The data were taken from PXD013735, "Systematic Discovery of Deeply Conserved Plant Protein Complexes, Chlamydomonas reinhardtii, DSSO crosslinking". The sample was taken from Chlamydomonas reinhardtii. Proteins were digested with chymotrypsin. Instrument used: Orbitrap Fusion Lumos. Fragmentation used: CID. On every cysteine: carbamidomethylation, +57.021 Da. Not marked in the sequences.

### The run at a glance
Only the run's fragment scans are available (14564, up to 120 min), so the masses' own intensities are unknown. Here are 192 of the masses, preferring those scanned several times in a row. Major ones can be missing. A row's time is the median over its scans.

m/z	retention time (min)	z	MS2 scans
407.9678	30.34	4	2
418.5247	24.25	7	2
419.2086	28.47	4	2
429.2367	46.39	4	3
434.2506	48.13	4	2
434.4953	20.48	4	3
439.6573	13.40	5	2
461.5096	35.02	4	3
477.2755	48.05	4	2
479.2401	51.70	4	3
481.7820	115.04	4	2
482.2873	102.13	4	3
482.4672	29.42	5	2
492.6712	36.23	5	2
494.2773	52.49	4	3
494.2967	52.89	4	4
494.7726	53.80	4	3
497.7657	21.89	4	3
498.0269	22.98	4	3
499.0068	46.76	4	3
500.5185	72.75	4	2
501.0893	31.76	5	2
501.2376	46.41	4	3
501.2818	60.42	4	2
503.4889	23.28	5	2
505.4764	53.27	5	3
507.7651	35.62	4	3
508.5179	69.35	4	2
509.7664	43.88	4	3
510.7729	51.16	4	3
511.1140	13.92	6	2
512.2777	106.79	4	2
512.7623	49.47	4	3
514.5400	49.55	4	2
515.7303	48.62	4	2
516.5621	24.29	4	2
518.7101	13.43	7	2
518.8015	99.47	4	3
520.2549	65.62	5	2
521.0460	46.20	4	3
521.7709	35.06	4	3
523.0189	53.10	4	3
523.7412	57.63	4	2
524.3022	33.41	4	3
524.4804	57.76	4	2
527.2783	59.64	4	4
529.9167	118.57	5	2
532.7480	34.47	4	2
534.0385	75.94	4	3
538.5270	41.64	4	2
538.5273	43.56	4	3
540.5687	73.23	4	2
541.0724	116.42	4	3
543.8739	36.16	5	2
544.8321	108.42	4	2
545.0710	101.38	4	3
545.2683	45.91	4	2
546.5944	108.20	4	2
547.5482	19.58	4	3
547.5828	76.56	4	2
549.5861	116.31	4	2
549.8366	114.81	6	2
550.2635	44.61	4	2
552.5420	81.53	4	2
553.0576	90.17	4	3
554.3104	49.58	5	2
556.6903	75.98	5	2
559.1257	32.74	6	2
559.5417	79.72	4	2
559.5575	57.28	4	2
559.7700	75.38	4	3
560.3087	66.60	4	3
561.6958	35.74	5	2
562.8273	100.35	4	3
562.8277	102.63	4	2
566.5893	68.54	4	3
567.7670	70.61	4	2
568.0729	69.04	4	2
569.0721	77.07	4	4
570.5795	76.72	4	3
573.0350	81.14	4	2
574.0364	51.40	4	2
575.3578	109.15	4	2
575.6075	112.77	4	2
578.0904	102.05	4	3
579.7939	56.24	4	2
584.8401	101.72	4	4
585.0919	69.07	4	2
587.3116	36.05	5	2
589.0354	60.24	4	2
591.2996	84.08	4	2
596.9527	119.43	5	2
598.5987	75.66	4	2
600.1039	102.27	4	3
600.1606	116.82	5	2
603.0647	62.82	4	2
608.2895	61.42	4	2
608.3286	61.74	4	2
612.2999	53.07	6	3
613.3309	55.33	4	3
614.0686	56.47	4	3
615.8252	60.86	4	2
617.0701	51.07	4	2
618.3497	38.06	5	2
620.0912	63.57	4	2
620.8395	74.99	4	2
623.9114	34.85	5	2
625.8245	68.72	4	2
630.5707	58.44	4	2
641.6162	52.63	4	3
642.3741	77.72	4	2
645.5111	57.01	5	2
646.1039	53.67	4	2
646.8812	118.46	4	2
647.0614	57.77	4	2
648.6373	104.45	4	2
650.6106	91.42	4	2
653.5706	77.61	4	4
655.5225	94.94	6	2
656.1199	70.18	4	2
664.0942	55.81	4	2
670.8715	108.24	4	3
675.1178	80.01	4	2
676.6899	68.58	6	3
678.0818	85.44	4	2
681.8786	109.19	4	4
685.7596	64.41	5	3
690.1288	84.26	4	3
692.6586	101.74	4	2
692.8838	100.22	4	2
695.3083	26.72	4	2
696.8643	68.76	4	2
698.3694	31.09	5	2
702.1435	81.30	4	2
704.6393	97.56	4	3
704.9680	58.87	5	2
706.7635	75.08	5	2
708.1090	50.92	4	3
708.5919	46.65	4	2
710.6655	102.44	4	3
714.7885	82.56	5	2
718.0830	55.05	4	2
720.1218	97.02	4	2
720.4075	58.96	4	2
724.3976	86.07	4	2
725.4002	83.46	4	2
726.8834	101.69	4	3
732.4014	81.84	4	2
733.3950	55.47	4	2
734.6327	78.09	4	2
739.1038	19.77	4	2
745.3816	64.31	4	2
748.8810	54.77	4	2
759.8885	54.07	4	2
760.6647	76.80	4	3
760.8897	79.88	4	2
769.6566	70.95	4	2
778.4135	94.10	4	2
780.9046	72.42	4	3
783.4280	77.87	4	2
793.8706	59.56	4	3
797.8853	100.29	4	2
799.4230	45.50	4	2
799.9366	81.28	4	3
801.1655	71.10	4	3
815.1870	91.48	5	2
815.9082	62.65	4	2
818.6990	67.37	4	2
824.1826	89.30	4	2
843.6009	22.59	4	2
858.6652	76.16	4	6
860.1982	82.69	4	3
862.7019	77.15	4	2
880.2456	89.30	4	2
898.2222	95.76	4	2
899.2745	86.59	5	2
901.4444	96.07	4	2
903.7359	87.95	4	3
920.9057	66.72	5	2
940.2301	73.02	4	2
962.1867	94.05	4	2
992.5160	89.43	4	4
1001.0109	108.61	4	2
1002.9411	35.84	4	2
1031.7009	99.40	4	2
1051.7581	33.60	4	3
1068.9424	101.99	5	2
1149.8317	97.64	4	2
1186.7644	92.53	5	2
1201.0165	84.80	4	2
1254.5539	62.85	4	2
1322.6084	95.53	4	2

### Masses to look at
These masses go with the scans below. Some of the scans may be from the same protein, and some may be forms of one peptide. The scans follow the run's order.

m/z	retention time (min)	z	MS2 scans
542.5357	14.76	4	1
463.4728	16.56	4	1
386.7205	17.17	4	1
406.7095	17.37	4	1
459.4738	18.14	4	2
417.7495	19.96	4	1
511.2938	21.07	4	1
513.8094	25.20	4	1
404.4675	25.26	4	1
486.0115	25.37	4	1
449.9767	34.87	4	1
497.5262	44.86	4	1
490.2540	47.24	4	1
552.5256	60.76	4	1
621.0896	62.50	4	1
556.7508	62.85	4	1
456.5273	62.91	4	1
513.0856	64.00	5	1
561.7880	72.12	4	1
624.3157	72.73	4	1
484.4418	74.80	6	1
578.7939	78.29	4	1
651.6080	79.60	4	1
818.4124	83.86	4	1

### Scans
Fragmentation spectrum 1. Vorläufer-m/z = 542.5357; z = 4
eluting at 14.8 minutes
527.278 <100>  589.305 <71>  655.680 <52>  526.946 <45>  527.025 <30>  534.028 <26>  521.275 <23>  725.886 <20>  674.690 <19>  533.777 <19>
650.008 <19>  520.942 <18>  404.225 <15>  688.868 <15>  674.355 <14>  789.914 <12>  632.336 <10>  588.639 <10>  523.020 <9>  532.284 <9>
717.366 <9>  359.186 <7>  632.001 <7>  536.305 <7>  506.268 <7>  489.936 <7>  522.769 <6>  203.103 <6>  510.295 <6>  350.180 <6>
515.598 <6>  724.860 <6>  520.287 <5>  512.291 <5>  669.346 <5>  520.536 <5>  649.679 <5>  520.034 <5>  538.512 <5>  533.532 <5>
Assignments: 589.305 y5; 655.680 y18+++; 526.946 b15+++; 725.886 b14++; 674.690 b19+++ isotope; 404.225 y3; 674.355 b19+++; 789.914 b15++; 632.336 y17+++ isotope; 588.639 b17+++; 532.284 y4; 717.366 y6; 359.186 y6++; 632.001 y17+++; 203.103 b2; 350.180 y6-H2O++; 669.346 b13++
Peptide: TTAIQKGDHKAGEIQGQTRQ (fairly confident, 90%)
Source protein: Elongation factor Tu, chloroplastic (CHLRE_12g498600v5, A0A2K3D3E1)

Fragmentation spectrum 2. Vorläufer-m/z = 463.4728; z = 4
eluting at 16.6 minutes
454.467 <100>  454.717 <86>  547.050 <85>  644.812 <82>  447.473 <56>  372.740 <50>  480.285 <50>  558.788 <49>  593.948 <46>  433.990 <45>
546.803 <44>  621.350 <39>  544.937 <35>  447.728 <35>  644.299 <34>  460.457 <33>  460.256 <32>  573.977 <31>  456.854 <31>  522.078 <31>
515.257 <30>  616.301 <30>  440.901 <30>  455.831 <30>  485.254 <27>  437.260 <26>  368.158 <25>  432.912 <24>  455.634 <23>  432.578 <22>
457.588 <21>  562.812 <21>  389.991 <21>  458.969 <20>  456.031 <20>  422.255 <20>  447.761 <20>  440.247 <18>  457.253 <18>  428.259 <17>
Assignments: 644.812 y11++; 447.473 precursor-CH4SO++++; 558.788 y9++; 593.948 y15+++; 544.937 y14+++; 447.728 precursor-CH4SO++++ isotope; 616.301 y10++; 485.254 y8++; 368.158 b7++; 458.969 precursor-H2O++++
Peptide: AM[Oxidation]RSTGDFSKQSTKQY (fairly confident, 90%)
Source protein: FAD-binding domain-containing protein (CHLRE_16g690431v5, A8JAG1)

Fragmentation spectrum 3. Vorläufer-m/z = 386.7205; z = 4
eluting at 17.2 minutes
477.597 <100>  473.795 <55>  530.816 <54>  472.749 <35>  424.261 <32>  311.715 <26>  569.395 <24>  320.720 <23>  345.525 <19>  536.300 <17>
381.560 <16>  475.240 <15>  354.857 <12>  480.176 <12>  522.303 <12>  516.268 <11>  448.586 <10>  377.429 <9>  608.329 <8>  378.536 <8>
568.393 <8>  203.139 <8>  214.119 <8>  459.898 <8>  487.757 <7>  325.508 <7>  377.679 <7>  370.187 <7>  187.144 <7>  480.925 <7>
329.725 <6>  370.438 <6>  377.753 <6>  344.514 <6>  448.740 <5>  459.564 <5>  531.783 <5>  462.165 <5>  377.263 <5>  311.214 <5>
Assignments: 477.597 y13+++; 516.268 y9++; 448.586 y12+++; 608.329 y11++; 487.757 y8++; 325.508 y8+++; 344.514 y9+++
Peptide: ISKAIGPNAKIERM[Oxidation] (tentative, 50%); else another sequence or form (tentative, 50%)
Source protein: FAD-binding domain-containing protein (CHLRE_16g690431v5, A8JAG1), if the peptide is right

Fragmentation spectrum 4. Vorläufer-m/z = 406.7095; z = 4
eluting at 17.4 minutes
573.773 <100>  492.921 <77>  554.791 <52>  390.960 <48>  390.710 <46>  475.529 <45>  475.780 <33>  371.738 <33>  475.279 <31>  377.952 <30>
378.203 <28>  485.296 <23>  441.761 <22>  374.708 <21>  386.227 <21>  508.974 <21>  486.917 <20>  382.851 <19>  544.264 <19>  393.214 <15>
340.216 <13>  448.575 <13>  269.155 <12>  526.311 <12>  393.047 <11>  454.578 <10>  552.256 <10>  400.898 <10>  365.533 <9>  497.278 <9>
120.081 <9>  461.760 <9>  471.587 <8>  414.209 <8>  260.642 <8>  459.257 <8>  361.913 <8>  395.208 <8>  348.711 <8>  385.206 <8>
Assignments: 390.960 precursor-CH4SO++++ isotope; 390.710 precursor-CH4SO++++; 377.952 y13++++; 378.203 y13++++ isotope; 486.917 b13+++; 544.264 b10++; 448.575 b12+++; 269.155 y4++; 120.081 immonium F; 260.642 y4-NH3++
Peptide: DARGSKLM[Oxidation]PDKKDF (tentative, 60%); else another sequence or form (tentative, 40%)
Source protein: Photosystem I P700 chlorophyll a apoprotein A2 (psaB, P09144), if the peptide is right

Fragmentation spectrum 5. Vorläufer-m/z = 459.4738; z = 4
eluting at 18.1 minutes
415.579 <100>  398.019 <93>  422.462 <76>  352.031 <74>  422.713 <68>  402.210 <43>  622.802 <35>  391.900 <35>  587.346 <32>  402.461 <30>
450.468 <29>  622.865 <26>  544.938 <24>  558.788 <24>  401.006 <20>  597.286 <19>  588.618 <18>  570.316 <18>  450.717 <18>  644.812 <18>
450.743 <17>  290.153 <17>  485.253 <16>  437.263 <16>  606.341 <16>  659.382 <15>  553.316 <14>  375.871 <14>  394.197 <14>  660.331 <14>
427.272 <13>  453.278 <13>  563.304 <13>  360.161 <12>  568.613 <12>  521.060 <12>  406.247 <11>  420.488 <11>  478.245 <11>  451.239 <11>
Relative to scan 2, the neutral mass is about 16.00 Da lighter. Recurring here: scan 2's y8++, y9++, y11++ and y14+++. Moved by the same mass, divided by the ion's charge: scan 2's b7++ to 360.161, y15+++ to 588.618.
Assignments: 544.938 y14+++; 558.788 y9++; 588.618 y15+++; 644.812 y11++; 485.253 y8++; 360.161 b7++
Peptide: AMRSTGDFSKQSTKQY (fairly confident, 90%)
Source protein: FAD-binding domain-containing protein (CHLRE_16g690431v5, A8JAG1)

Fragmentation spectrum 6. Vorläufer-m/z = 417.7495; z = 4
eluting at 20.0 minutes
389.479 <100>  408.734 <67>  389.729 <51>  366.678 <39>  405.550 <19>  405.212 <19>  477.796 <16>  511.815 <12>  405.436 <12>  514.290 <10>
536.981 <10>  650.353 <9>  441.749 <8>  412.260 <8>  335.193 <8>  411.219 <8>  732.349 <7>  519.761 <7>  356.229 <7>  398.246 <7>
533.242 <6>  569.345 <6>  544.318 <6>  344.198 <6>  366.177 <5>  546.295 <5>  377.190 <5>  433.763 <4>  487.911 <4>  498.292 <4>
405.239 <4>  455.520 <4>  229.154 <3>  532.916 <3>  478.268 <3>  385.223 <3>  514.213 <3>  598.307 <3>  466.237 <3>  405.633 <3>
Assignments: 477.796 y9++; 441.749 b8++; 498.292 b9++; 598.307 b5-NH3
Peptide: RRSSQVPALAGRTRL (tentative, 60%); else another sequence or form (tentative, 40%)
Source protein: UDP-glucose:glycoprotein glucosyltransferase (CHLRE_05g233303v5, A0A2K3DRT8), if the peptide is right

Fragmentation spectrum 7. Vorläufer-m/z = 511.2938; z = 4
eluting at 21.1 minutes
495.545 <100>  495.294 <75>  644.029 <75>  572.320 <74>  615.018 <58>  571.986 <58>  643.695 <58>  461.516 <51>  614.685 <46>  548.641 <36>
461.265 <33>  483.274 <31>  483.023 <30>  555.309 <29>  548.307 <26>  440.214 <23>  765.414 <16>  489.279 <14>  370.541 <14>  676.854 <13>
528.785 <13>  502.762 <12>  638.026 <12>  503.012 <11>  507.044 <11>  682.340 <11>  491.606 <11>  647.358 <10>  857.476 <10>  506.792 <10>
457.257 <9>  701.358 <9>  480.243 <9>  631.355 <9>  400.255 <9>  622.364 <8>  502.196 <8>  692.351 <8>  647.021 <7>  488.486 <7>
Assignments: 495.545 precursor-CH4SO++++ isotope; 495.294 precursor-CH4SO++++; 644.029 y18+++ isotope; 572.320 y16+++ isotope; 615.018 y17+++ isotope; 571.986 y16+++; 643.695 y18+++; 461.516 y17++++ isotope; 614.685 y17+++; 548.641 y15+++ isotope; 461.265 y17++++; 483.274 y18++++ isotope; 483.023 y18++++; 548.307 y15+++; 765.414 y14++; 507.044 precursor-H2O++++ isotope; 491.606 y13+++; 857.476 y16++; 506.792 precursor-H2O++++; 631.355 y11++; 400.255 b4
Peptide: ISKAIGPNAKIERM[Oxidation]RAASL (fairly confident, 90%)
Source protein: FAD-binding domain-containing protein (CHLRE_16g690431v5, A8JAG1)

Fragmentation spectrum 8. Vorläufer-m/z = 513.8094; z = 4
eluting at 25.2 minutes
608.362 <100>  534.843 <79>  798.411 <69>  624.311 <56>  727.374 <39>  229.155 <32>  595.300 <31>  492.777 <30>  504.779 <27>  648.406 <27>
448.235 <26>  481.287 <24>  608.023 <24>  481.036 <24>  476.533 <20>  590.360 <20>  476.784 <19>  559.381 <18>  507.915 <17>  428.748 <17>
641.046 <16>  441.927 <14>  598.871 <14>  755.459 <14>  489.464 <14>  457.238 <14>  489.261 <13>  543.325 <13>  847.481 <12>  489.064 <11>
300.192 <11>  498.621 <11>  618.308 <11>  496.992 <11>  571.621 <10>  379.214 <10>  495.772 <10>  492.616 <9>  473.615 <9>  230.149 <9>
Assignments: 608.362 y17+++; 534.843 y10++; 492.777 b9++; 648.406 y12++; 608.023 b17+++; 590.360 y11-NH3++; 559.381 y5; 428.748 b8++; 641.046 b18+++; 598.871 y11++; 755.459 y14++; 543.325 b5; 847.481 b16++; 300.192 internal-VTV; 498.621 b14+++; 379.214 b7++; 230.149 b2
Peptide: TKNAKDVVQPGQKVTVKVL (confident, 99%)
Source protein: Polyprotein of EF-Ts, chloroplastic (PETs, A8J637)

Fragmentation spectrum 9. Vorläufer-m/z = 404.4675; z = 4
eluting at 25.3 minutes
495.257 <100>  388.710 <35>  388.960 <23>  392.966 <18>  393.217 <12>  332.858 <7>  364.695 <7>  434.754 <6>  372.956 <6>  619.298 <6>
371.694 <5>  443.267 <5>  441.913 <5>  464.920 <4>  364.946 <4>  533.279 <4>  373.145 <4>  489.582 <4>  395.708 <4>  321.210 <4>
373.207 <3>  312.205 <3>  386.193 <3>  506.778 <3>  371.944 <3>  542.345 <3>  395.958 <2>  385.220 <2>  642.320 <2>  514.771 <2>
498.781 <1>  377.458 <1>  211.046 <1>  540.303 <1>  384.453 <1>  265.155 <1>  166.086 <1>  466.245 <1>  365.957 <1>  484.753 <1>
Assignments: 495.257 b12+++; 332.858 b8+++; 434.754 b7++; 619.298 y5; 441.913 b11+++; 385.220 b6++; 498.781 b8++
Peptide: RLRVEDVQGRNCL (fairly confident, 85%); else another sequence or form (doubtful, 15%)
Source protein: Small ribosomal subunit protein eS1 (CHLREDRAFT_168484, A8HS48)

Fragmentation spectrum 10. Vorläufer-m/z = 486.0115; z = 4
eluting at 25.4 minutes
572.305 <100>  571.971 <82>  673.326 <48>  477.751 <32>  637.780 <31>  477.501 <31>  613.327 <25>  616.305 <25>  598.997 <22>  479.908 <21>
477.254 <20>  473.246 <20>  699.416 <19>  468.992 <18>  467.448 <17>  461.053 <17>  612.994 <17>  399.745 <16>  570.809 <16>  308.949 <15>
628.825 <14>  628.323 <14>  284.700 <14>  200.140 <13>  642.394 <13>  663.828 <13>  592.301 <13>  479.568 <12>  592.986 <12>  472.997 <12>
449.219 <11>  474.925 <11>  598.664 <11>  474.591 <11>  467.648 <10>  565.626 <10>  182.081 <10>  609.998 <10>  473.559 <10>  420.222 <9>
Assignments: 572.305 y15+++ isotope; 571.971 y15+++; 673.326 y12++; 616.305 y11++; 598.997 b16+++ isotope; 200.140 a2; 449.219 y12+++; 598.664 b16+++
Peptide: NIRVINGAARLRSQEDE (fairly confident, 90%)
Source protein: Uncharacterized protein (CHLRE_06g289550v5, A8J2G4)

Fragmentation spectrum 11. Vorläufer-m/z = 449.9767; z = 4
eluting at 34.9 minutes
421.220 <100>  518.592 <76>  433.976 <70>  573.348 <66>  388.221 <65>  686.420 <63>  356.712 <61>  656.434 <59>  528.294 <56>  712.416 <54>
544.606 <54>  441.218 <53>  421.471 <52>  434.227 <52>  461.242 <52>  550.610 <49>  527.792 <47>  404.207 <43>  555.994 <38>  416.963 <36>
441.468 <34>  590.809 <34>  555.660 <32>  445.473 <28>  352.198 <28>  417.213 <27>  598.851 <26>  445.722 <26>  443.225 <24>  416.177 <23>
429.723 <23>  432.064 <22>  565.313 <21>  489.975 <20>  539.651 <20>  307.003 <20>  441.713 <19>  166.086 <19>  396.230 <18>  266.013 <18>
Assignments: none
Peptide: unassigned

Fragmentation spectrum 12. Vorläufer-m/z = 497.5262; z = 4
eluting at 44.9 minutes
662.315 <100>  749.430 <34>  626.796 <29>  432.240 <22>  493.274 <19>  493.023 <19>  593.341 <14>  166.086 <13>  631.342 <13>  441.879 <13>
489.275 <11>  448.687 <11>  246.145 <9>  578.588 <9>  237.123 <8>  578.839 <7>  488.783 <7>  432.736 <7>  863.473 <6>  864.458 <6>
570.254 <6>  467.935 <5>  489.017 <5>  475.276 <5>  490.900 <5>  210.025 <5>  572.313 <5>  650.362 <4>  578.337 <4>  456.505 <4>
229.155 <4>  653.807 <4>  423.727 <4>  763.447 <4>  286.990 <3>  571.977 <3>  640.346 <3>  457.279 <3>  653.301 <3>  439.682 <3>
Assignments: 749.430 y6; 493.274 precursor-NH3++++; 493.023 precursor-H2O++++; 166.086 y1; 631.342 y10++; 489.275 b12+++; 432.736 y7++; 864.458 y7; 423.727 y7-H2O++
Peptide: QAERLQQLRDKVAERF (fairly confident, 90%)
Source protein: ELMO domain-containing protein (CHLRE_12g557252v5, A0A2K3D5R4)

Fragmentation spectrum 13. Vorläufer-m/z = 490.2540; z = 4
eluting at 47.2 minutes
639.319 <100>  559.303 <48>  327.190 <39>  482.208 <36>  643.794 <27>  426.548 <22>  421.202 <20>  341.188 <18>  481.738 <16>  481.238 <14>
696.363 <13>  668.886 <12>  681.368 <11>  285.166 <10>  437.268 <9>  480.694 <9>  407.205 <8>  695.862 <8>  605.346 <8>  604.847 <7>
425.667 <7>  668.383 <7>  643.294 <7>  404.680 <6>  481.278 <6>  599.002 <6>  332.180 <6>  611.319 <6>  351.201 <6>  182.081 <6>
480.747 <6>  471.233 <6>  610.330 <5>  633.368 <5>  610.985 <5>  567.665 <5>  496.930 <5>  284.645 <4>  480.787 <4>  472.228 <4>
Assignments: 639.319 y10++; 559.303 y9++; 426.548 y10+++; 421.202 b8++; 341.188 b7++; 696.363 y11++ isotope; 681.368 b7; 285.166 b3; 437.268 y7++; 695.862 y11++; 332.180 b7-H2O++; 471.233 b5; 284.645 b6++
Peptide: GAREGPLCDEPIRNVKF (fairly confident, 90%)
Source protein: Elongation factor Tu, chloroplastic (CHLRE_17g737250v5, A8JCA8)

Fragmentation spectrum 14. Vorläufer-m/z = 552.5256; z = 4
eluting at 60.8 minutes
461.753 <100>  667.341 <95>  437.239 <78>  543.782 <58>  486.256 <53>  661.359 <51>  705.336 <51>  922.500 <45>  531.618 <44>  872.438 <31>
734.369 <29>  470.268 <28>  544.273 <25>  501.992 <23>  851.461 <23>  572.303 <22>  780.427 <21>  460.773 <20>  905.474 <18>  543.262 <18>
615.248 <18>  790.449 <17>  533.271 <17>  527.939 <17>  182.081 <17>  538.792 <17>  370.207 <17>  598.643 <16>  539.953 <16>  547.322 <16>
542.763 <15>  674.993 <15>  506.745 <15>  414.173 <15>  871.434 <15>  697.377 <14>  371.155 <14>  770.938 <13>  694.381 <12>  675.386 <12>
Assignments: 615.248 y8; 538.792 b11-NH3++; 674.993 y24+++; 414.173 y5; 697.377 b15++
Peptide: LAPIRAAEAAEAAASGAAGGSGSGGH (tentative, 60%); else another sequence or form (tentative, 40%)
Source protein: non-specific serine/threonine protein kinase (CHLRE_14g619166v5, A0A2K3CXV1), if the peptide is right

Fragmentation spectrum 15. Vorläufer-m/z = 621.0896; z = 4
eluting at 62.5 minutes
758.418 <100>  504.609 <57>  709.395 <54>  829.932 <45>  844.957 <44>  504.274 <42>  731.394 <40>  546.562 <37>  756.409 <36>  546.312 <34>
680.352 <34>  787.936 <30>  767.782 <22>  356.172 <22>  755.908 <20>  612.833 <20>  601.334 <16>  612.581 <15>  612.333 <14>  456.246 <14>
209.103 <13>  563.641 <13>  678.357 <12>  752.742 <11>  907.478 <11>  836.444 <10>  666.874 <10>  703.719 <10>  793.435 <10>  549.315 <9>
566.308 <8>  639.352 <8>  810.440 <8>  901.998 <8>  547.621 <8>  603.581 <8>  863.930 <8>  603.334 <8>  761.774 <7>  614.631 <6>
Assignments: 758.418 y19+++; 709.395 y18+++; 844.957 y14++; 731.394 y12++; 680.352 b6; 787.936 y13++; 356.172 b3; 601.334 y15+++; 209.103 b2; 563.641 y14+++; 678.357 y5; 907.478 b8; 836.444 y14-NH3++; 666.874 y11++; 793.435 b7; 549.315 y4; 566.308 b5; 639.352 y16+++; 603.581 y20++++ isotope; 603.334 y20++++
Peptide: AHFPININIENQGKKVEIRNF (confident, 99%)
Source protein: Large ribosomal subunit protein uL6 alpha-beta domain-containing protein (CHLRE_12g494050v5, A8JDP4)

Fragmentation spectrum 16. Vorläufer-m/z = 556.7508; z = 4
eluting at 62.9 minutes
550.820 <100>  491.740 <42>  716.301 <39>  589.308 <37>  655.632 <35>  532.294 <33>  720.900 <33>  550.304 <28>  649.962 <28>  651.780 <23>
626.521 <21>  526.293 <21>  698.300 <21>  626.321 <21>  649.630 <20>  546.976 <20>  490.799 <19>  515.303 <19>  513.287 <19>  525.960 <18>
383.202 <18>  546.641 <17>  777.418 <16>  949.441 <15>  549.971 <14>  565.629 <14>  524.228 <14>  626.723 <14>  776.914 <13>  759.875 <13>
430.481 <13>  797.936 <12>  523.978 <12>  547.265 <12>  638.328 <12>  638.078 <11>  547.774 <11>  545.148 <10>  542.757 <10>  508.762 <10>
Assignments: 716.301 y11++; 655.632 y15+++; 651.780 y10++; 698.300 b16+++
Peptide: CVEKYLEETGDHRWECL (fairly confident, 90%)
Source protein: 60S acidic ribosomal protein P0 (CHLRE_12g520500v5, A8J5Z0)

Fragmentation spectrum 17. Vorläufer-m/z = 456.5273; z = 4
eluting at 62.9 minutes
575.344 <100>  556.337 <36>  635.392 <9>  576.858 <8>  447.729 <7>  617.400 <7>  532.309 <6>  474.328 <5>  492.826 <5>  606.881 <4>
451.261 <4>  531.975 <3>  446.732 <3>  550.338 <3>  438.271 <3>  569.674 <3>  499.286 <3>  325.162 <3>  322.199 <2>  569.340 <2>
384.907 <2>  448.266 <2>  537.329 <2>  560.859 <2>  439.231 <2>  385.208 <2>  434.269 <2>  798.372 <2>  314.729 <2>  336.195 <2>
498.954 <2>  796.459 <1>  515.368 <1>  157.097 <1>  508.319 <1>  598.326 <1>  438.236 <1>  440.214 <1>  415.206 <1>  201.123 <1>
Assignments: 575.344 y16+++; 556.337 y15+++; 576.858 y10++; 384.907 y10+++; 537.329 y14+++; 314.729 y5++; 336.195 b7++; 515.368 y4; 157.097 b2; 508.319 y13+++; 598.326 b12++
Peptide: VGGSTRIPAVQEIVRKL (fairly confident, 90%)
Source protein: Uncharacterized protein (CHLRE_06g250100v5, A8HYV3)

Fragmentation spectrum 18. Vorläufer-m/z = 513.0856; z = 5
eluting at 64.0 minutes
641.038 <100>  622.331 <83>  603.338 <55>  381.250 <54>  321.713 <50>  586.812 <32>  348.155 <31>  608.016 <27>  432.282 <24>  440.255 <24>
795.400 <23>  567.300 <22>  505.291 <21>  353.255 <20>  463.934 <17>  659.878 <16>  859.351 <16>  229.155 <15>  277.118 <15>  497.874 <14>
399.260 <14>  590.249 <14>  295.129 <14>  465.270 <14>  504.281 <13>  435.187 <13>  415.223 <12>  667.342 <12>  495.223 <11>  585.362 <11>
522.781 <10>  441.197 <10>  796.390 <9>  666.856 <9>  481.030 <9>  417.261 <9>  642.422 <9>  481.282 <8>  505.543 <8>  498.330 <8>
Assignments: 622.331 y10++; 603.338 b11++; 586.812 y9++; 440.255 b12+++; 463.934 b13+++; 659.878 b12++; 465.270 y7++; 415.223 y10+++; 522.781 y8++
Peptide: ATKLFPKFSQGLAQDPTTRRIW (tentative, 60%); else another sequence or form (tentative, 40%)
Source protein: Photosystem I P700 chlorophyll a apoprotein A2 (psaB, P09144), if the peptide is right

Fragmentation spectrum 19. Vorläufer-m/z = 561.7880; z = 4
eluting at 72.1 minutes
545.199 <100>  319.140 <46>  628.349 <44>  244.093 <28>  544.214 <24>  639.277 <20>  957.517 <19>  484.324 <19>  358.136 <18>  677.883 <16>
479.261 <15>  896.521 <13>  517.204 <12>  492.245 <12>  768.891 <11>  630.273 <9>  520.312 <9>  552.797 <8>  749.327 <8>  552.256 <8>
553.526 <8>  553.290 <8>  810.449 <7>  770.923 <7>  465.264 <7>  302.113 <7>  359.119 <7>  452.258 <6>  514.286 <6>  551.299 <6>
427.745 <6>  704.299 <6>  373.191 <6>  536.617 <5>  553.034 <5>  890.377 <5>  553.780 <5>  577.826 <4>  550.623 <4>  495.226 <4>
Assignments: 628.349 y11++; 677.883 y12++; 520.312 y9++; 770.923 y13++; 452.258 y12+++; 514.286 y13+++; 704.299 b6; 890.377 b7; 577.826 y10++
Peptide: QGNFEQWVTDPVHIRPIAH (fairly confident, 90%)
Source protein: Photosystem I P700 chlorophyll a apoprotein A2 (psaB, P09144)

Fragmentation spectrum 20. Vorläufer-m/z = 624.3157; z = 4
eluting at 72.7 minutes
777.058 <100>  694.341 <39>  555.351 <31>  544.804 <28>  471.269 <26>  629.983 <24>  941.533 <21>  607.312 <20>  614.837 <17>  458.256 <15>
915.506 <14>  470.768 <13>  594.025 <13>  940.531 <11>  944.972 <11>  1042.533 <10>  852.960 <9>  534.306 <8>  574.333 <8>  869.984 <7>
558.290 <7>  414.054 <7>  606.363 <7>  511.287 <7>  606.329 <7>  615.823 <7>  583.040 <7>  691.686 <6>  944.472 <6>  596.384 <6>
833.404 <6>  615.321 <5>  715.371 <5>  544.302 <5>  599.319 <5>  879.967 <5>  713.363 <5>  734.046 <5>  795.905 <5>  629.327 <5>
Assignments: 777.058 b22+++; 629.983 y18+++; 607.312 b5; 944.972 y18++ isotope; 944.472 y18++; 734.046 b21+++; 795.905 y15++; 629.327 b18+++
Peptide: SKDYIPAEDAAQAARKGIWAGEF (tentative, 60%); else another sequence or form (tentative, 40%)
Source protein: TNase-like domain-containing protein (CHLRE_01g048150v5, A0A2K3E7W0), if the peptide is right

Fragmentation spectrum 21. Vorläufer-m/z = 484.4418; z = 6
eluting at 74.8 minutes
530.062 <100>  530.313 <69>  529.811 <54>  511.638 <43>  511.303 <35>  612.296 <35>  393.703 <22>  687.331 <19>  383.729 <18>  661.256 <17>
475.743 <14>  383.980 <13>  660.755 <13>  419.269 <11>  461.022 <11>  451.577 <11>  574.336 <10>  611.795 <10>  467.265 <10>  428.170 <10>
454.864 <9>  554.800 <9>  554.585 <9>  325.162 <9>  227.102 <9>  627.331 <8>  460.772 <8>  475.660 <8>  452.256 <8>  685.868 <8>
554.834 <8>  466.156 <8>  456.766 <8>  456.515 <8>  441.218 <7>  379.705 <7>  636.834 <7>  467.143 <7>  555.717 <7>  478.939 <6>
Assignments: 530.313 y4-NH3; 511.638 y14+++ isotope; 511.303 y14+++; 393.703 b7++; 687.331 b6; 627.331 b11-H2O++; 685.868 b12++
Peptide: [Acetyl]-SKISNDVLRESVSALVEGAKTKPRKF (tentative, 60%); else another sequence or form (tentative, 40%)
Source protein: Large ribosomal subunit protein uL1 (RPL10A, Q9SW75), if the peptide is right

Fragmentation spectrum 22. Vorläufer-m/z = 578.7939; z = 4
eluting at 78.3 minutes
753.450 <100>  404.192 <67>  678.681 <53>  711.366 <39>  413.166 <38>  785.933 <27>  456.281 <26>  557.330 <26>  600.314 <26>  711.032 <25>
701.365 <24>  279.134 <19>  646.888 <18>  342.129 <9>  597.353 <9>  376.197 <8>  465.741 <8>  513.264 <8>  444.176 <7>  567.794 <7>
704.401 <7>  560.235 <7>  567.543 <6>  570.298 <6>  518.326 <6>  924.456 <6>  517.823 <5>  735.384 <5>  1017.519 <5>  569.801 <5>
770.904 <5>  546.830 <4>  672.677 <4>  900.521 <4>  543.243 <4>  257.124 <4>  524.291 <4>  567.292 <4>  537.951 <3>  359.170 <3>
Assignments: 678.681 b19+++; 711.366 b20+++ isotope; 711.032 b20+++; 279.134 y2; 735.384 b13++; 1017.519 b19++; 770.904 b14++; 537.951 b15+++
Peptide: KTTFDDHLLIIGDAAGHIDPY (fairly confident, 90%)
Source protein: FAD-binding domain-containing protein (CHLRE_16g690431v5, A8JAG1)

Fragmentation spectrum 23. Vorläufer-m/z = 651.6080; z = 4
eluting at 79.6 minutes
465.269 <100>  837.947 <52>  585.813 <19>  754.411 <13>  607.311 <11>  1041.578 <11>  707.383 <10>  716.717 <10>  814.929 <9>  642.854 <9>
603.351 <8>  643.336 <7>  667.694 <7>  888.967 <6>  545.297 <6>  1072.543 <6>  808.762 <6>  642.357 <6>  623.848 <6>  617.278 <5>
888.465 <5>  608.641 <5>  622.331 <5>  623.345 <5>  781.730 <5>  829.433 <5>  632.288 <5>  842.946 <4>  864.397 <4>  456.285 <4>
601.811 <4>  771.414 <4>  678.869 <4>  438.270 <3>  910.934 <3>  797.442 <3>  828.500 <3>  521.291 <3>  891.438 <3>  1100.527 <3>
Assignments: 465.269 y7++; 837.947 b15++; 754.411 y19+++; 707.383 y12++; 716.717 y18+++; 814.929 y14++; 603.351 b5; 667.694 y17+++; 888.967 y15++ isotope; 888.465 y15++; 622.331 y10++; 623.345 y21++++; 829.433 b15-NH3++; 456.285 b4; 771.414 y13++; 678.869 y11++; 438.270 b4-H2O; 828.500 b7
Peptide: [Acetyl]-ATKLFPKFSQGLAQDPTTRRIW (fairly confident, 90%)
Source protein: Photosystem I P700 chlorophyll a apoprotein A2 (psaB, P09144)

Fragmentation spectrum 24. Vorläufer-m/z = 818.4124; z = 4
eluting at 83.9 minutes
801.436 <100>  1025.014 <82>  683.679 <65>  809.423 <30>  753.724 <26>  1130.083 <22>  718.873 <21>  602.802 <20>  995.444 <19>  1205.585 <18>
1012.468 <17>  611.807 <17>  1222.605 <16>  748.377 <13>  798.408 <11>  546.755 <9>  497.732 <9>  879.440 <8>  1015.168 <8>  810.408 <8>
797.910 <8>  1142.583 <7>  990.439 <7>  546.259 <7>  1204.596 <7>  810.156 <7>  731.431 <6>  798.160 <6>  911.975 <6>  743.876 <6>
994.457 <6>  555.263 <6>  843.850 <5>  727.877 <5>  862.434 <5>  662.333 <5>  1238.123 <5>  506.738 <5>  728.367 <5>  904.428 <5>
Assignments: 1025.014 y17++; 683.679 y17+++; 753.724 y19+++; 1130.083 y19++; 602.802 b11-H2O++; 995.444 b9-NH3; 1205.585 b11-NH3; 1012.468 b9; 611.807 b11++; 1222.605 b11; 748.377 y12++; 546.755 b10-NH3++; 497.732 b9-H2O++; 879.440 b16-H2O++; 1015.168 y26+++; 546.259 b10-H2O++; 1204.596 b11-H2O; 911.975 y15++; 994.457 b9-H2O; 555.263 b10++; 862.434 y14++; 1238.123 y21++; 506.738 b9++
Peptide: QVAREPDSEPLPEVLDPEIEDM[Oxidation]IRSVKY (fairly confident, 90%)
Source protein: GMP phosphodiesterase delta subunit domain-containing protein (CHLRE_07g356400v5, A8JFW5)

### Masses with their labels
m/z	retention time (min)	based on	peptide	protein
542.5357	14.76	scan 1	TTAIQKGDHKAGEIQGQTRQ	Elongation factor Tu, chloroplastic (A0A2K3D3E1)
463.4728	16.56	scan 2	AM[Oxidation]RSTGDFSKQSTKQY	FAD-binding domain-containing protein (A8JAG1)
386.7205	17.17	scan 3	ISKAIGPNAKIERM[Oxidation] (uncertain)	FAD-binding domain-containing protein (A8JAG1), if the peptide is right
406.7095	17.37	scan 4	DARGSKLM[Oxidation]PDKKDF (uncertain)	psaB, if the peptide is right
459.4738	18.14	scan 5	AMRSTGDFSKQSTKQY	FAD-binding domain-containing protein (A8JAG1)
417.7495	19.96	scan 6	RRSSQVPALAGRTRL (uncertain)	UDP-glucose:glycoprotein glucosyltransferase (A0A2K3DRT8), if the peptide is right
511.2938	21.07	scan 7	ISKAIGPNAKIERM[Oxidation]RAASL	FAD-binding domain-containing protein (A8JAG1)
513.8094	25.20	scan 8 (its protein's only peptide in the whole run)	TKNAKDVVQPGQKVTVKVL	PETs (rests on one peptide)
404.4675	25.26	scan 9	RLRVEDVQGRNCL	CHLREDRAFT_168484
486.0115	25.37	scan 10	NIRVINGAARLRSQEDE	Uncharacterized protein (A8J2G4)
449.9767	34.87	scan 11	unknown	-
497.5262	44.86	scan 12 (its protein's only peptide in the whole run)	QAERLQQLRDKVAERF	ELMO domain-containing protein (A0A2K3D5R4) (rests on one peptide)
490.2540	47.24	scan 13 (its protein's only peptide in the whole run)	GAREGPLCDEPIRNVKF	Elongation factor Tu, chloroplastic (A8JCA8) (rests on one peptide)
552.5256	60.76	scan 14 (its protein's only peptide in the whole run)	LAPIRAAEAAEAAASGAAGGSGSGGH (uncertain)	non-specific serine/threonine protein kinase (A0A2K3CXV1), if the peptide is right (rests on one peptide)
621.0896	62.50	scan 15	AHFPININIENQGKKVEIRNF	Large ribosomal subunit protein uL6 alpha-beta domain-containing protein (A8JDP4)
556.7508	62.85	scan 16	CVEKYLEETGDHRWECL	60S acidic ribosomal protein P0 (A8J5Z0)
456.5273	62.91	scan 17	VGGSTRIPAVQEIVRKL	Uncharacterized protein (A8HYV3)
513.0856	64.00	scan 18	ATKLFPKFSQGLAQDPTTRRIW (uncertain)	psaB, if the peptide is right
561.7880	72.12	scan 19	QGNFEQWVTDPVHIRPIAH	psaB
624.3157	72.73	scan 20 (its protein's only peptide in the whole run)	SKDYIPAEDAAQAARKGIWAGEF (uncertain)	TNase-like domain-containing protein (A0A2K3E7W0), if the peptide is right (rests on one peptide)
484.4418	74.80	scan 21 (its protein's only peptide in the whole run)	[Acetyl]-SKISNDVLRESVSALVEGAKTKPRKF (uncertain)	RPL10A, if the peptide is right (rests on one peptide)
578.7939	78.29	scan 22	KTTFDDHLLIIGDAAGHIDPY	FAD-binding domain-containing protein (A8JAG1)
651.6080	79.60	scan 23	[Acetyl]-ATKLFPKFSQGLAQDPTTRRIW	psaB
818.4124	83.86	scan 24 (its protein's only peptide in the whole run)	QVAREPDSEPLPEVLDPEIEDM[Oxidation]IRSVKY	GMP phosphodiesterase delta subunit domain-containing protein (A8JFW5) (rests on one peptide)

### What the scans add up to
- Scans 2, 5, 7 and 22: 3 peptides of FAD-binding domain-containing protein (CHLRE_16g690431v5, A8JAG1). These scans cover residues 315-333, 341-361 and 382-397 of its 494 residues. Scan 3 may belong here too.
- Scans 19 and 23: 2 peptides of Photosystem I P700 chlorophyll a apoprotein A2 (psaB, P09144). These scans cover residues 2-23 and 72-90 of its 735 residues. Scans 4 and 18 may belong here too.